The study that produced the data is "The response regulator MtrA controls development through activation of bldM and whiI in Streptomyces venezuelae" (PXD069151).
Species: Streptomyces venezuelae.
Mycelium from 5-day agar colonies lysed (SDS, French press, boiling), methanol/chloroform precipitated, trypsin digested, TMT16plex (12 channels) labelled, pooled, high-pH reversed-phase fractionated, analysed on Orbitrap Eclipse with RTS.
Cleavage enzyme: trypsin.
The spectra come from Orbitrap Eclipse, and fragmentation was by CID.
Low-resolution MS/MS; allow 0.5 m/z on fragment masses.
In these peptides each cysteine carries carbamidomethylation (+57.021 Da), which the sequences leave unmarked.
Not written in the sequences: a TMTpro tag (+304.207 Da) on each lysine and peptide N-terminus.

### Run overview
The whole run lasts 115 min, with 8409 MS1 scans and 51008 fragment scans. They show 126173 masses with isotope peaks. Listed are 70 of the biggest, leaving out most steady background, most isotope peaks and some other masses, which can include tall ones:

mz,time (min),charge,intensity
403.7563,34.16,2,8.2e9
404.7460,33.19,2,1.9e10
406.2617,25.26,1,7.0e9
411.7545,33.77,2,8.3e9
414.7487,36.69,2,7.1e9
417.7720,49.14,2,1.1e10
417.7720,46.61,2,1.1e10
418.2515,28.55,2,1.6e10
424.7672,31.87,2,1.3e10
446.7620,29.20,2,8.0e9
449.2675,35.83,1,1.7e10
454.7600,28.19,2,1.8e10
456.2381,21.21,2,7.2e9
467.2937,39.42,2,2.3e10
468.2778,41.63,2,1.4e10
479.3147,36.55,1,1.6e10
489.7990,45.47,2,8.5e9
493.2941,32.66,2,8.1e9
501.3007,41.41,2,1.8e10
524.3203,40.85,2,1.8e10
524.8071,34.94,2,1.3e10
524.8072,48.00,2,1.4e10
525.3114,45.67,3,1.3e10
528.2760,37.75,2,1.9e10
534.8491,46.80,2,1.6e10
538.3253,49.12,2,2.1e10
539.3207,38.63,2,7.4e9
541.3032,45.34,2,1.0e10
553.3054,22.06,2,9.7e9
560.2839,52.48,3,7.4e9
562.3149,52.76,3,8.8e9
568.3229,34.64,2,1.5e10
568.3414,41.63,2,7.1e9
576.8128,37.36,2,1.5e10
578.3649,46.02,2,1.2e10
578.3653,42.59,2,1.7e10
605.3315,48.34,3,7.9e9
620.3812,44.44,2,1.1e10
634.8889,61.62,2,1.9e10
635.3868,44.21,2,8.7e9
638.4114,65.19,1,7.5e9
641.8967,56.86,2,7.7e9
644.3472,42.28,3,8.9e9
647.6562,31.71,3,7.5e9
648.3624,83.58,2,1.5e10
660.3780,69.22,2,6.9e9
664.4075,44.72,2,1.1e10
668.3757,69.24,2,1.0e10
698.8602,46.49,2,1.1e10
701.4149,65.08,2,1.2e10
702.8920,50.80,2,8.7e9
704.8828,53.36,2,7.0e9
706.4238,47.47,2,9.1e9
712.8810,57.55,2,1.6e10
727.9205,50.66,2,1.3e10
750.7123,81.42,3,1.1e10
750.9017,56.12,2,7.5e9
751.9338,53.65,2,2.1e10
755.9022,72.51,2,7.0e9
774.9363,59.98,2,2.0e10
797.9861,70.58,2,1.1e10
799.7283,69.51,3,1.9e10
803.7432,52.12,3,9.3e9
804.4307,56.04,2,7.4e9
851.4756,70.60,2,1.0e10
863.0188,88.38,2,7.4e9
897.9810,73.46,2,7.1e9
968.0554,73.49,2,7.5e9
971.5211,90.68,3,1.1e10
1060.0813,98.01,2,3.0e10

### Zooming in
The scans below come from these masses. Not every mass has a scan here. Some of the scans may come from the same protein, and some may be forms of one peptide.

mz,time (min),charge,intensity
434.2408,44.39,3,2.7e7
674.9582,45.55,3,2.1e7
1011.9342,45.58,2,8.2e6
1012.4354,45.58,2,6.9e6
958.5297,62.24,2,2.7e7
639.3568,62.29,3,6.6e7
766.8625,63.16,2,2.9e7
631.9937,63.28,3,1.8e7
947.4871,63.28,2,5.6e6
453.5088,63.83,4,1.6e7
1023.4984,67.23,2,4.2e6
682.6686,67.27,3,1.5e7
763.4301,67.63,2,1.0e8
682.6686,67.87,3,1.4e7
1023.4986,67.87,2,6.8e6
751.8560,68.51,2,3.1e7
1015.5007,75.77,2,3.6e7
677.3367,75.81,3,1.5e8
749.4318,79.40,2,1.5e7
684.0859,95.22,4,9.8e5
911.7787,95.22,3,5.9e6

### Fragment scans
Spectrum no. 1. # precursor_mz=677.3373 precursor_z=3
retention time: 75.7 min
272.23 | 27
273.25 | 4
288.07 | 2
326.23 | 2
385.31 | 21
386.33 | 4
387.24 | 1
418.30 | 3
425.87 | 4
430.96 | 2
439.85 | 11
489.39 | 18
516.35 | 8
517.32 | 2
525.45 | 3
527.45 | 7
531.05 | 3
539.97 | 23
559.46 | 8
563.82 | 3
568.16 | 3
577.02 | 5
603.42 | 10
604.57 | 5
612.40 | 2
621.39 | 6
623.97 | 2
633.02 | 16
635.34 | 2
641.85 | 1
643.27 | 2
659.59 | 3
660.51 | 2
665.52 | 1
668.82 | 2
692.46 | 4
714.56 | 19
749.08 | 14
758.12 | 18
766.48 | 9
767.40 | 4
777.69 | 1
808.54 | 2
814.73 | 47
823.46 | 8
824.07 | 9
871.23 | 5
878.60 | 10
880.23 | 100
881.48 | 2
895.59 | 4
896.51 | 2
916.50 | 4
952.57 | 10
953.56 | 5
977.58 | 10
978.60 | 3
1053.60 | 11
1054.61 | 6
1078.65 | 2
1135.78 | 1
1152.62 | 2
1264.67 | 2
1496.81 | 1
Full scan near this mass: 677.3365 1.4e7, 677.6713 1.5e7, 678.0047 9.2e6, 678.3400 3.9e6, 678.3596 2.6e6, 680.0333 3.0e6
Assigned peaks:
- b14(2+), 880.23
- b13-H2O(2+), 814.73
- y2, 272.23
- b8(2+), 539.97
- y3, 385.31
- b11(2+), 714.56
- b12(2+), 758.12
- b7(2+) or b3-NH3, 489.39
- b10(2+), 633.02
- b12-H2O(2+), 749.08
- y9, 1053.60
- b6(2+), 439.85
- y5, 603.42
- b6, 878.60
- y8, 952.57
- b7, 977.58
- y6, 766.48
- y4, 516.35
- b9-H2O(2+), 559.46
- b13(2+), 823.46
- y9(2+), 527.45
- y9 isotope, 1054.61
- y5 isotope, 604.57
- y8 isotope, 953.56
- b14-H2O(2+), 871.23
- y10(2+), 577.02
- b5, 692.46
- y7, 895.59
- y6 isotope, 767.40
- y3 isotope, 386.33
- b7 isotope, 978.60
- b8-H2O(2+), 531.05
- b4, 635.34
- b10-H2O(2+), 623.97
- y10, 1152.62
- y7 isotope, 896.51
- b10, 1264.67
- y4 isotope, 517.32
- b8, 1078.65
Suggested sequence: GSGEGWVTGEYSMLPR 99%
From: Ribonuclease PH (rph, A0A5P2AUN7)

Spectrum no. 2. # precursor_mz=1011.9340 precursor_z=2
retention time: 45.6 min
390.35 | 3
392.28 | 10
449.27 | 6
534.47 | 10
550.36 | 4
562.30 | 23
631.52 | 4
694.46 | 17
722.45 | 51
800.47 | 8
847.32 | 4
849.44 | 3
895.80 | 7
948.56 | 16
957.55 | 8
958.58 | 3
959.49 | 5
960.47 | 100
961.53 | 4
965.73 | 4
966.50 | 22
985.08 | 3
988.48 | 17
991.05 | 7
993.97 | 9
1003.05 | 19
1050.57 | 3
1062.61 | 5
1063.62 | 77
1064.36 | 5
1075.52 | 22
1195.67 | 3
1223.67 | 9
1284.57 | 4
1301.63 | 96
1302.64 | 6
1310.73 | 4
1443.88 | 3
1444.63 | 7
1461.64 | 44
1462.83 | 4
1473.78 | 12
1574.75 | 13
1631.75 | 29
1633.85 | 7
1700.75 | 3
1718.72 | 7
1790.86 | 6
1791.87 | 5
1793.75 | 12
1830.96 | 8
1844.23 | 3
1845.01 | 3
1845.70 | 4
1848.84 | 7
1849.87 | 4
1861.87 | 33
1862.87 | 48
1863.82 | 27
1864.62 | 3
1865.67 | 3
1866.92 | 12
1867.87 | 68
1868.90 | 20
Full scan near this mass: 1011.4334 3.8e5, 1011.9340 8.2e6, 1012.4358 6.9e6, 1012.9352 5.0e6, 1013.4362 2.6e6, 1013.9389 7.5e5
Assigned peaks:
- y7, 960.47
- y10, 1301.63
- b7, 1063.62
- b4, 722.45
- y11, 1461.64
- y13, 1631.75
- b3, 562.30
- y8, 1075.52
- precursor-H2O(2+), 1003.05
- a4, 694.46
- b6, 948.56
- y12, 1574.75
- b10, 1473.78
- a3, 534.47
- b1, 392.28
- b8, 1223.67
- y6, 800.47
- b13-H2O, 1830.96
- b11, 1633.85
- y11-NH3, 1444.63
- b13, 1848.84
- b2, 449.27
- y10 isotope, 1302.64
- y7 isotope, 961.53
- y10-NH3, 1284.57
- b9, 1310.73
- b13 isotope, 1849.87
- y4, 550.36
- y11 isotope, 1462.83
- a8, 1195.67
- y3, 390.35
Suggested sequence: SGLCPEDCSYCSQR 99%
From: Biotin synthase (bioB, A0A5P2D7X0)

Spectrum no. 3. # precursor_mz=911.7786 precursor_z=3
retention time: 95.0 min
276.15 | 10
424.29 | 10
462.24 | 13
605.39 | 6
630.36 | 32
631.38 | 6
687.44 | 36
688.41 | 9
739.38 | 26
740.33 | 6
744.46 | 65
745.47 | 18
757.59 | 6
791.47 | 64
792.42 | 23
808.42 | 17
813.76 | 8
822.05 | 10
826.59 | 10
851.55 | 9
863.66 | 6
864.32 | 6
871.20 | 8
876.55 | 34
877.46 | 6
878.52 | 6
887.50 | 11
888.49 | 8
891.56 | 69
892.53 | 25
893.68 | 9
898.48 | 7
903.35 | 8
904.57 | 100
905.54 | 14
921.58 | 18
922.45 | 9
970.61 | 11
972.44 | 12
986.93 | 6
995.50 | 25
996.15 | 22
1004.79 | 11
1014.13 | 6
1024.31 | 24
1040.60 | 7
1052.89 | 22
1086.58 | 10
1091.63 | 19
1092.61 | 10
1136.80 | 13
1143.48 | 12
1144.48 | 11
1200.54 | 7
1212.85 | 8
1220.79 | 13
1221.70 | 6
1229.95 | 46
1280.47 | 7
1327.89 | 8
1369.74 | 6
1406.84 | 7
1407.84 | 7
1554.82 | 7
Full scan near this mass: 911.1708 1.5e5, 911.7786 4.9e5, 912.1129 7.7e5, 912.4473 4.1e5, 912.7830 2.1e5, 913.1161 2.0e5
Assigned peaks:
- b6, 904.57
- y8, 891.56
- y7, 744.46
- b5, 791.47
- b20(2+), 1229.95
- y6, 687.44
- a6, 876.55
- y5, 630.36
- y8 isotope, 892.53
- b15(2+), 995.50
- b16(2+), 1024.31
- b5 isotope, 792.42
- b17(2+), 1052.89
- y10, 1091.63
- y7 isotope, 745.47
- b6 isotope, 905.54
- y3, 462.24
- b20-H2O(2+) or y11, 1220.79
- b19(2+), 1136.80
- y17(2+), 972.44
- y9, 1004.79
- b6-NH3, 887.50
- y2, 276.15
- b12(2+), 822.05
- y10 isotope, 1092.61
- y6 isotope, 688.41
- b10, 1327.89
- b9, 1212.85
- b6-NH3 isotope, 888.49
- y12, 1406.84
- b21(2+), 1280.47
- y12 isotope, 1407.84
- y5 isotope, 631.38
- b3, 605.39
- b11(2+), 757.59
Suggested sequence: GENGELPPNDWESIFGGPAWTR 99%
From: Alpha-glucosidase (DEJ50_23935, A0A5P2D8M4)

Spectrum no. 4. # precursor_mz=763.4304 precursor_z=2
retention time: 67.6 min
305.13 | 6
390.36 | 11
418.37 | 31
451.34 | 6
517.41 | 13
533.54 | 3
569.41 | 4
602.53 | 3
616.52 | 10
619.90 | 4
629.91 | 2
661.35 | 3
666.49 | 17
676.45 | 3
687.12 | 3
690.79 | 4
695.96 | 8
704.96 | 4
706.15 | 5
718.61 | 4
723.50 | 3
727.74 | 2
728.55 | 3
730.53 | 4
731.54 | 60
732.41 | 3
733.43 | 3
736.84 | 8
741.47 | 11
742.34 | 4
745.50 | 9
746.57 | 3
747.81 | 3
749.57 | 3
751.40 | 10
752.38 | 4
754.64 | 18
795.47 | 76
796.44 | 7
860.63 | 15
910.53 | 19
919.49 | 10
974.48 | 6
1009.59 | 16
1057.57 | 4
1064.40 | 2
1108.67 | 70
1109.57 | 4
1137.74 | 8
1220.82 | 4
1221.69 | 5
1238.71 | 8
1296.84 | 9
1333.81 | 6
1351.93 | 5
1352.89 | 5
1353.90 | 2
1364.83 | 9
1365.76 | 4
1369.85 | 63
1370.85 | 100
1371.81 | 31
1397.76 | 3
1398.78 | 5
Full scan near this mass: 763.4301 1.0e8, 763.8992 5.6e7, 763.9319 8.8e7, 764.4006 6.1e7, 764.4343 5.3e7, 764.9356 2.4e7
Assigned peaks:
- y6, 795.47
- y9, 1108.67
- b4, 731.54
- b1, 418.37
- y7, 910.53
- precursor-H2O(2+), 754.64
- y5, 666.49
- y8, 1009.59
- b5, 860.63
- b2, 517.41
- a1, 390.36
- b3, 616.52
- b7, 1137.74
- b8, 1238.71
- y6 isotope, 796.44
- b9-H2O, 1333.81
- b8-NH3, 1221.69
- b9, 1351.93
- b9 isotope, 1352.89
- b8-H2O, 1220.82
- y9 isotope, 1109.57
- b4 isotope, 732.41
Suggested sequence: IVVDENYTLR 99%
From: alcohol dehydrogenase (NADP(+)) (DEJ46_14405, A0A5P2AVC8)

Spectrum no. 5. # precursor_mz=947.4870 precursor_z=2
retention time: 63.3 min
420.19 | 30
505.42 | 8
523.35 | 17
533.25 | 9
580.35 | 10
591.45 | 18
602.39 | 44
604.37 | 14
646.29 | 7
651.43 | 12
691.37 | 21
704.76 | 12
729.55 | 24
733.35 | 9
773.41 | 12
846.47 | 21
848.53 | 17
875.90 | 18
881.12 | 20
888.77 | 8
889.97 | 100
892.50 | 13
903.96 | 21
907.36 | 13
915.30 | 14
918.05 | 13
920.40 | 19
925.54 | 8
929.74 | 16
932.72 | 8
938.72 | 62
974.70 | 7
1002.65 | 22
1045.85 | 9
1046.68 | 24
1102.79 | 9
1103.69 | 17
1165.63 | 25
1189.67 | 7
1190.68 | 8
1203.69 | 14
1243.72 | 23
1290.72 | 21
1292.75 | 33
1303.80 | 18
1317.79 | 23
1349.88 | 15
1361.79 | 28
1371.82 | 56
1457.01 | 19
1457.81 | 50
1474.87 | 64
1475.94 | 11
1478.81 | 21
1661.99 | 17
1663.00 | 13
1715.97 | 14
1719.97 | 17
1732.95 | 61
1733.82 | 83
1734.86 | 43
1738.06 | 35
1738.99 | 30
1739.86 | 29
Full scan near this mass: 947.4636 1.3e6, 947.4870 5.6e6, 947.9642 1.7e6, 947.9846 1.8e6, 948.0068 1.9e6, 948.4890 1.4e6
Assigned peaks:
- y14, 1474.87
- precursor-H2O(2+), 938.72
- y14-NH3, 1457.81
- y11(2+), 602.39
- b1, 420.19
- y13, 1361.79
- b9, 1165.63
- y6, 729.55
- b12, 1478.81
- b4, 691.37
- y12, 1290.72
- b14, 1719.97
- y8, 929.74
- b11, 1349.88
- y11, 1203.69
- b3, 604.37
- y14 isotope, 1475.94
- a2, 505.42
- y12(2+), 646.29
Suggested sequence: DLASGGCAELAEIQR 99%
From: Ribonuclease PH (rph, A0A5P2AUN7)

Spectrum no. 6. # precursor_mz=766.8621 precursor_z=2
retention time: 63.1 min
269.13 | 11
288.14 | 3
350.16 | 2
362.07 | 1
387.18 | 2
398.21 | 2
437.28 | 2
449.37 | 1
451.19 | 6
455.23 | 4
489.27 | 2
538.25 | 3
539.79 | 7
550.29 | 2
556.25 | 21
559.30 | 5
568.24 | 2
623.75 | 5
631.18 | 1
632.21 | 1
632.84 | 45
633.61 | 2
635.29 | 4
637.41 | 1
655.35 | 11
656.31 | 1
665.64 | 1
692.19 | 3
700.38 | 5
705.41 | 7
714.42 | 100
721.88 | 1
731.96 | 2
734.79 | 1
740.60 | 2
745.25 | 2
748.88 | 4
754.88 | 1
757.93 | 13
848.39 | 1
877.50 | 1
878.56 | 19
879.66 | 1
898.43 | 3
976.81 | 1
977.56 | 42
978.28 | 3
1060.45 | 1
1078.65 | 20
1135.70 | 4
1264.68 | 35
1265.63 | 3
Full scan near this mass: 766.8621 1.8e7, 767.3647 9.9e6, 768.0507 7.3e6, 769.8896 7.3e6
Compared with scan 1, this peptide measures about 497.28 Da lighter. Shared peaks include that scan's b4, b6, b7, b8 and b10. Shifted by that mass: that scan's y6 to 269.13 (y2 here), y7 to 398.21 (y3 here), y8 to 455.23 (y4 here), y9 to 556.25 (y5 here), y10 to 655.35 (y6 here).
Assigned peaks:
- b7, 977.56
- b10, 1264.68
- y5, 556.25
- b8, 1078.65
- b6, 878.56
- precursor-H2O(2+), 757.93
- y2, 269.13
- y6, 655.35
- b9, 1135.70
- y4, 455.23
- b4, 635.29
- y5-H2O, 538.25
- y8, 898.43
- b10 isotope, 1265.63
- y3, 398.21
- b6 isotope, 879.66
- y6 isotope, 656.31
Suggested sequence: GSGEGWVTGEYS 99%
From: Ribonuclease PH (rph, A0A5P2AUN7)

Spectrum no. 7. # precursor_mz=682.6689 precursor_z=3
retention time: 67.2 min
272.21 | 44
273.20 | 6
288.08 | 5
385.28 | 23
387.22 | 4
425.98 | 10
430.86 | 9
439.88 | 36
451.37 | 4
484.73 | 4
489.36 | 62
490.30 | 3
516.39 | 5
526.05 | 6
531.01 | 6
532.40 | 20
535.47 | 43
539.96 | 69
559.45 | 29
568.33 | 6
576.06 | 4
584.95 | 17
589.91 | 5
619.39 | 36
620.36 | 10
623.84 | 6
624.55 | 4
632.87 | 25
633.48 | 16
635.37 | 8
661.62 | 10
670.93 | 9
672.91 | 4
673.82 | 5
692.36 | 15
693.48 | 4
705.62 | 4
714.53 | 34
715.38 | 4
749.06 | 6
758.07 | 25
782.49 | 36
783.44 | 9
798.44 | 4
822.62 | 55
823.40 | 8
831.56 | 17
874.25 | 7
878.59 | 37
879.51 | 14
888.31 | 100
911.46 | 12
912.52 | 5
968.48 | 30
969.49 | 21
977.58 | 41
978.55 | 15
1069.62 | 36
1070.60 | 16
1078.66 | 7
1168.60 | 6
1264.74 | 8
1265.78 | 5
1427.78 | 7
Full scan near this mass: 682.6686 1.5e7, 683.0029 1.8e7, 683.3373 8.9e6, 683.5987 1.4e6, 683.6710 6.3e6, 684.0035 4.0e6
Against scan 1, the neutral mass is about 15.99 Da heavier. The peaks in common include scan 1's b8, b8(2+), b10, b10(2+), b11(2+), b12(2+), y2 and y3. Moved by the same mass, divided by the ion's charge: scan 1's b13(2+) to 831.56, b14(2+) to 888.31, y4 to 532.40, y5 to 619.39, y6 to 782.49.
Assigned peaks:
- b14(2+), 888.31
- b8(2+), 539.96
- b7(2+) or b3-NH3, 489.36
- b13-H2O(2+), 822.62
- y2, 272.21
- y9(2+), 535.47
- b7, 977.58
- b6, 878.59
- y9, 1069.62
- y5, 619.39
- y6, 782.49
- b6(2+), 439.88
- b11(2+), 714.53
- y8, 968.48
- b9-H2O(2+), 559.45
- b12(2+), 758.07
- b10(2+), 632.87
- y3, 385.28
- y8 isotope, 969.49
- y4, 532.40
- b13(2+), 831.56
- y10(2+), 584.95
- y9 isotope, 1070.60
- b7 isotope, 978.55
- b5, 692.36
- b6 isotope, 879.51
- y7, 911.46
- y5 isotope, 620.36
- y6 isotope, 783.44
- b10, 1264.74
- b4, 635.37
- b8, 1078.66
- b11, 1427.78
- b8-H2O(2+), 531.01
- b12-H2O(2+), 749.06
- b10-H2O(2+), 623.84
- y10, 1168.60
- b9(2+), 568.33
- y7 isotope, 912.52
- b10 isotope, 1265.78
- b5 isotope, 693.48
- y8(2+), 484.73
Suggested sequence: GSGEGWVTGEYSM[Oxidation]LPR 99%
From: Ribonuclease PH (rph, A0A5P2AUN7)

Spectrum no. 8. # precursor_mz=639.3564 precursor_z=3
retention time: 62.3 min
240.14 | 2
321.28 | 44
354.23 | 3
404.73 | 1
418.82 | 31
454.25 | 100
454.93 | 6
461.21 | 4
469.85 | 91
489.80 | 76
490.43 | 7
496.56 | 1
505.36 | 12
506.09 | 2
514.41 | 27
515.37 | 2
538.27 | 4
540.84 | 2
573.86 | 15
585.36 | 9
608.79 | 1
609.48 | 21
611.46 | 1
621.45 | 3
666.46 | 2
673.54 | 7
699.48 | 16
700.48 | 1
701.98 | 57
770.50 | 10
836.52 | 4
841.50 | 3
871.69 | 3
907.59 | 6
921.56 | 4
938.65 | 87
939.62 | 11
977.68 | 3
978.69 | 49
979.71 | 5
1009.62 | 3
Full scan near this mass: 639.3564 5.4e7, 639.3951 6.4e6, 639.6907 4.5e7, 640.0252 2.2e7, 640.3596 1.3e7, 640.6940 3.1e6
Assigned peaks:
- y9(2+), 469.85
- y9, 938.65
- b12(2+), 701.98
- b7, 978.69
- b5(2+), 418.82
- y4, 514.41
- b10(2+), 609.48
- y6, 699.48
- b9(2+), 573.86
- y10(2+) or b2, 505.36
- y9 isotope, 939.62
- y7, 770.50
- y5, 585.36
- b4, 673.54
- b6, 907.59
- b7 isotope, 979.71
- y9-NH3, 921.56
- b5, 836.52
- y8, 841.50
- b15(2+), 871.69
- y10, 1009.62
- y4 isotope, 515.37
- y11(2+), 540.84
- y6 isotope, 700.48
Suggested sequence: TVPAYAAPAANAPLER 99%
From: alcohol dehydrogenase (NADP(+)) (DEJ46_14405, A0A5P2AVC8)

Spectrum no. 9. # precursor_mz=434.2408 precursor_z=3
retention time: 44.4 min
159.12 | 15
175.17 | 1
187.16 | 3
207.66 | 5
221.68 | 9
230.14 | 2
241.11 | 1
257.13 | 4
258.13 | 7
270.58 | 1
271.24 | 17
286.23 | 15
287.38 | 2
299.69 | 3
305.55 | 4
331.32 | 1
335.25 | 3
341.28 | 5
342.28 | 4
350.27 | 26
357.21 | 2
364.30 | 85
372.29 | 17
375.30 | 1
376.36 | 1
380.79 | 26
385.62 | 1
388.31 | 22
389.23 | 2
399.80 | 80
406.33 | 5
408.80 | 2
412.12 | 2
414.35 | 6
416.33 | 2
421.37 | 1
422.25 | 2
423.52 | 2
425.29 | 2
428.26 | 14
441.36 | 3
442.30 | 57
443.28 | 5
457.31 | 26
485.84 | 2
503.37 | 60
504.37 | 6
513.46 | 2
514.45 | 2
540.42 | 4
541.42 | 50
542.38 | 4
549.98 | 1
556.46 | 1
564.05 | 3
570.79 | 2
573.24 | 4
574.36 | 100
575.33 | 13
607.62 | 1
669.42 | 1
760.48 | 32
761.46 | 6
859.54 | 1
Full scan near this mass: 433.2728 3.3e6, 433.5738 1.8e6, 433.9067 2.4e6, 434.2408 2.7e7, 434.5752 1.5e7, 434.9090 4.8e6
Assigned peaks:
- y6, 574.36
- b3(2+), 364.30
- b4(2+), 399.80
- y5, 503.37
- b1, 442.30
- b2, 541.42
- y7, 760.48
- b5(2+), 457.31
- y7(2+), 380.79
- y4, 388.31
- b2(2+), 271.24
- Imm-W, 159.12
- precursor-H2O(3+), 428.26
- y6 isotope, 575.33
- b1(2+), 221.68
- y5 isotope, 504.37
- a1, 414.35
- y7 isotope, 761.46
- b1 isotope, 443.28
- b2 isotope, 542.38
- b8(2+), 564.05
- b6(2+), 485.84
- b7(2+), 514.45
- y4 isotope, 389.23
- y8, 859.54
Suggested sequence: HVWADGGVR 99%
From: GMP reductase (guaB1, A0A5P2B053)

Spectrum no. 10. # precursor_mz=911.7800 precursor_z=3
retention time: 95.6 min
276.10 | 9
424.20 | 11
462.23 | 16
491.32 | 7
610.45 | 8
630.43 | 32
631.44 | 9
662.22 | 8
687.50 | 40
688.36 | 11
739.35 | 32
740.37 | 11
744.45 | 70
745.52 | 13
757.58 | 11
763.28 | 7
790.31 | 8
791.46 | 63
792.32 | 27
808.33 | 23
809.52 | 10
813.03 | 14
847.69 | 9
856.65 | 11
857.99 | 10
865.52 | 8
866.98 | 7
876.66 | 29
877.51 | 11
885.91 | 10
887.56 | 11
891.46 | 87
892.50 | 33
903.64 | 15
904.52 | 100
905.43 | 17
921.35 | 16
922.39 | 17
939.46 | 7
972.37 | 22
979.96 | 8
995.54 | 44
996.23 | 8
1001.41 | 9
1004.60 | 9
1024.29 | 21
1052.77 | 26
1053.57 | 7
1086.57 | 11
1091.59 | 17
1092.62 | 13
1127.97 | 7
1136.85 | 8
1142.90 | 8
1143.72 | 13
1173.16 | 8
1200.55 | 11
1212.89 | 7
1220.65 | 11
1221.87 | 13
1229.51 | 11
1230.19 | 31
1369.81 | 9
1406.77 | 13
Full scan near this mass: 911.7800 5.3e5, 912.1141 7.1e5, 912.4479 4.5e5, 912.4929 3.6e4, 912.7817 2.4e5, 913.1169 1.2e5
The same precursor as scan 3. The peaks in common include that scan's y5, y6, y7, y8, y9, y10, y12 and y17(2+).
Assigned peaks:
- b6, 904.52
- y8, 891.46
- y7, 744.45
- b5, 791.46
- b15(2+), 995.54
- y6, 687.50
- y8 isotope, 892.50
- y5, 630.43
- b5 isotope, 792.32
- b17(2+), 1052.77
- y17(2+), 972.37
- b16(2+), 1024.29
- b6 isotope, 905.43
- y10, 1091.59
- y3, 462.23
- b12-H2O(2+), 813.03
- y10 isotope, 1092.62
- y7 isotope, 745.52
- y12, 1406.77
- b6-NH3, 887.56
- b20(2+), 1229.51
- b13-H2O(2+), 856.65
- y11, 1220.65
- y6 isotope, 688.36
- b11(2+), 757.58
- y15-H2O(2+), 857.99
- y2, 276.10
- y5 isotope, 631.44
- y9, 1004.60
- b19(2+), 1136.85
- b13(2+), 865.52
- b2, 491.32
- y15(2+), 866.98
Suggested sequence: GENGELPPNDWESIFGGPAWTR 99%
From: Alpha-glucosidase (DEJ50_23935, A0A5P2D8M4)

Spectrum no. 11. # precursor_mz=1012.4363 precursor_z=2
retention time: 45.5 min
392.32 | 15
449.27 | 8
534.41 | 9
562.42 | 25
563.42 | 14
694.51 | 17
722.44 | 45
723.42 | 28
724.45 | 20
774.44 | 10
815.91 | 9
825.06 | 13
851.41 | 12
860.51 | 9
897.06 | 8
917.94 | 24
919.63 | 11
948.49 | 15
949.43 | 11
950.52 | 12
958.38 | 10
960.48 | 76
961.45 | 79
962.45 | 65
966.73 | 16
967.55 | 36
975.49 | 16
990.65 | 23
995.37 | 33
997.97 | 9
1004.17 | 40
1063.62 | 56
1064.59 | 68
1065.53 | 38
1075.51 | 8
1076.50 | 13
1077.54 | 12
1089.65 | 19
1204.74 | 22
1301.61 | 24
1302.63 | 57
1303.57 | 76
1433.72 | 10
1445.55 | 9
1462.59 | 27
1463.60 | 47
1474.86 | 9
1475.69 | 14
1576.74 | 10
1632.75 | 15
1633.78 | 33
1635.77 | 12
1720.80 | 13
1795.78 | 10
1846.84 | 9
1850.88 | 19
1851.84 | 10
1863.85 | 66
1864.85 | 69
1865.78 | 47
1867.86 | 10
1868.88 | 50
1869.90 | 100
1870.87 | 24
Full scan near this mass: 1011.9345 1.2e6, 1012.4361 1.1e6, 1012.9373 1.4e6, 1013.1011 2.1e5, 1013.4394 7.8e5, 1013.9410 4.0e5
Assigned peaks:
- y7, 960.48
- b7, 1063.62
- b4, 722.44
- b11, 1633.78
- b3, 562.42
- y10, 1301.61
- a4, 694.51
- b6, 948.49
- b1, 392.32
- b12, 1720.80
- b6 isotope, 949.43
- a3, 534.41
- y8, 1075.51
- b2, 449.27
Suggested sequence: SGLCPEDCSYCSQR via the M+1 peak 95%
From: Biotin synthase (bioB, A0A5P2D7X0)

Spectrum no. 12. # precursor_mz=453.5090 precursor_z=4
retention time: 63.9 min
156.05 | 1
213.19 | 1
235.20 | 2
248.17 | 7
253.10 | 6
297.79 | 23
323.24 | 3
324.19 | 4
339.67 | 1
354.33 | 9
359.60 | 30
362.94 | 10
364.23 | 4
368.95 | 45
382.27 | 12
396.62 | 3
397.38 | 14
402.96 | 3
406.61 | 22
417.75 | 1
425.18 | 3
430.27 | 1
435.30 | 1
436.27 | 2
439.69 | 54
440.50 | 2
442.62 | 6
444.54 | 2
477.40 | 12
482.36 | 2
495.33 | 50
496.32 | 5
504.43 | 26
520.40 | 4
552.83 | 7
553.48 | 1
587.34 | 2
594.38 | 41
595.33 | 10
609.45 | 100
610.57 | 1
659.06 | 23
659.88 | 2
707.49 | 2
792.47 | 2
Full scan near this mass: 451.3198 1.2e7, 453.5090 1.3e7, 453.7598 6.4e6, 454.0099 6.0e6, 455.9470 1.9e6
Assigned peaks:
- b8(2+), 609.45
- b9(3+), 439.69
- y4, 495.33
- b7(3+), 368.95
- y5, 594.38
- b6(2+), 504.43
- b9(2+), 659.06
- y5(2+), 297.79
- b8(3+), 406.61
- y4-H2O or b10(3+), 477.40
- y3, 382.27
- y5 isotope, 595.33
- y6(2+), 354.33
- y4(2+), 248.17
- y2, 253.10
- y4 isotope, 496.32
- y3-H2O, 364.23
- y7(2+), 402.96
- y6, 707.49
Suggested sequence: HHVLDTPIVLEPH 99%
From: GMP reductase (guaB1, A0A5P2B053)

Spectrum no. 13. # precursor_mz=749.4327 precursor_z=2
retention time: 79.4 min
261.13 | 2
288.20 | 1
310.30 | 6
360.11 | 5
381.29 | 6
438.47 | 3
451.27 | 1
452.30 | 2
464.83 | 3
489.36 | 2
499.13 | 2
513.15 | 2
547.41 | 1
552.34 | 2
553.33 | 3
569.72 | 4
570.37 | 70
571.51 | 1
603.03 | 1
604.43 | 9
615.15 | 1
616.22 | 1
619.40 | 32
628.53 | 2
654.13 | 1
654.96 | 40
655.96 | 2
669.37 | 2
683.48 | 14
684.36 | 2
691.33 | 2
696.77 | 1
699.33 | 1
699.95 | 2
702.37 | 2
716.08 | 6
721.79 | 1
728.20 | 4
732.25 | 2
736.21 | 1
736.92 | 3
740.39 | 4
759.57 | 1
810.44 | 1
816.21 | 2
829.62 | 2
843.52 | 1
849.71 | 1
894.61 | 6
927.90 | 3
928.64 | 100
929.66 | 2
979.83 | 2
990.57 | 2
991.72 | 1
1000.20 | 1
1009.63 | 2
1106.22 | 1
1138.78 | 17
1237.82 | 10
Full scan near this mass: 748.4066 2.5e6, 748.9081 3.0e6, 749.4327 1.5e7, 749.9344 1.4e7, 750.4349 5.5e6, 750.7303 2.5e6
Assigned peaks:
- b6, 928.64
- y6, 570.37
- b8, 1138.78
- b4-H2O, 683.48
- b9, 1237.82
- b3, 604.43
- y9, 894.61
- y4, 360.11
- precursor-H2O(2+), 740.39
- y6-NH3, 553.33
- y7, 669.37
- y3, 261.13
- y6-H2O, 552.34
- b5, 829.62
- b4-H2O isotope, 684.36
- b6 isotope, 929.66
- y6 isotope, 571.51
Suggested sequence: ALDPQVPIVAGN 95%
From: GMP reductase (guaB1, A0A5P2B053)

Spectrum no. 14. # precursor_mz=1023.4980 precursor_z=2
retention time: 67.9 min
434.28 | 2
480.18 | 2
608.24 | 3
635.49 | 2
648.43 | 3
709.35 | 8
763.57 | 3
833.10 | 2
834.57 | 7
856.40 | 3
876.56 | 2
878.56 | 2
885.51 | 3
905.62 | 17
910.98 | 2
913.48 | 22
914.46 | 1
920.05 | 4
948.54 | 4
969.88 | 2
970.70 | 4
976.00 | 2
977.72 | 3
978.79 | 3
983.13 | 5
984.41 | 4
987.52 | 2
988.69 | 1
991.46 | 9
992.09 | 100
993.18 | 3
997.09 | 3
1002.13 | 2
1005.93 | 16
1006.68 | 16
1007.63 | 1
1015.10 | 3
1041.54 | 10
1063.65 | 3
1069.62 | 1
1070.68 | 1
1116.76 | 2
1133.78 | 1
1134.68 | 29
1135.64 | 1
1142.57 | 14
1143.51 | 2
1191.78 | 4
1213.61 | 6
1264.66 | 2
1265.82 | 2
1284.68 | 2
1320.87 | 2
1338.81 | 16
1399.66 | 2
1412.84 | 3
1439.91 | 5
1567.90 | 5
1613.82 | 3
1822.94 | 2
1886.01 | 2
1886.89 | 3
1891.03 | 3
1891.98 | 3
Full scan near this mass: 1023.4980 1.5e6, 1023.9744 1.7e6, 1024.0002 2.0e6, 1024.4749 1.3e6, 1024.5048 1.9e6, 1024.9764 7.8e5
Assigned peaks:
- b7, 977.72
- a11, 1399.66
- b10, 1264.66
Suggested sequence: GSGEGWVTGEYSM[Oxidation]LPR 90%
From: Ribonuclease PH (rph, A0A5P2AUN7)

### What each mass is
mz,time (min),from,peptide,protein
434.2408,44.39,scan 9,HVWADGGVR,guaB1
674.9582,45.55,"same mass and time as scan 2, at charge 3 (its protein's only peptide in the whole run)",SGLCPEDCSYCSQR,bioB (rests on one peptide)
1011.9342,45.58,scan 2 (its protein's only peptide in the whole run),SGLCPEDCSYCSQR,bioB (rests on one peptide)
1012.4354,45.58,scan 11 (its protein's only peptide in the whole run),SGLCPEDCSYCSQR via the M+1 peak,bioB (rests on one peptide)
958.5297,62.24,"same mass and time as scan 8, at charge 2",TVPAYAAPAANAPLER,alcohol dehydrogenase (NADP(+)) (A0A5P2AVC8)
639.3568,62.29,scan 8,TVPAYAAPAANAPLER,alcohol dehydrogenase (NADP(+)) (A0A5P2AVC8)
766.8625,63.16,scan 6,GSGEGWVTGEYS,rph
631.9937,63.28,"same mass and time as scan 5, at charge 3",DLASGGCAELAEIQR,rph
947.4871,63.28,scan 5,DLASGGCAELAEIQR,rph
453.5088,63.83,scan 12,HHVLDTPIVLEPH,guaB1
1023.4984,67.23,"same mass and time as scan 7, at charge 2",GSGEGWVTGEYSM[Oxidation]LPR,rph
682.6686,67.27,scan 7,GSGEGWVTGEYSM[Oxidation]LPR,rph
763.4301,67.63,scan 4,IVVDENYTLR,alcohol dehydrogenase (NADP(+)) (A0A5P2AVC8)
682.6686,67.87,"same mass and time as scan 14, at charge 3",GSGEGWVTGEYSM[Oxidation]LPR,rph
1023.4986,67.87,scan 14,GSGEGWVTGEYSM[Oxidation]LPR,rph
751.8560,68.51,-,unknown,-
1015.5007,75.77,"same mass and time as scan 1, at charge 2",GSGEGWVTGEYSMLPR,rph
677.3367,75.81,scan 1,GSGEGWVTGEYSMLPR,rph
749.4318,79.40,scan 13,ALDPQVPIVAGN,guaB1
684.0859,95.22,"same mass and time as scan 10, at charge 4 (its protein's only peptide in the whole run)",GENGELPPNDWESIFGGPAWTR,Alpha-glucosidase (A0A5P2D8M4) (rests on one peptide)
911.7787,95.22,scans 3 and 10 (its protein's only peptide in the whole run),GENGELPPNDWESIFGGPAWTR,Alpha-glucosidase (A0A5P2D8M4) (rests on one peptide)

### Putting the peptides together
- Scans 1, 5, 6, 7 and 14: 3 peptides of Ribonuclease PH (rph, A0A5P2AUN7). These scans cover residues 54-69 and 222-236 of its 243 residues.
- Scans 4 and 8: 2 peptides of alcohol dehydrogenase (NADP(+)) (DEJ46_14405, A0A5P2AVC8). These scans cover residues 7-22 and 139-148 of its 351 residues.
- Scans 9, 12 and 13: 3 peptides of GMP reductase (guaB1, A0A5P2B053). These scans cover residues 106-118, 277-288 and 345-353 of its 493 residues.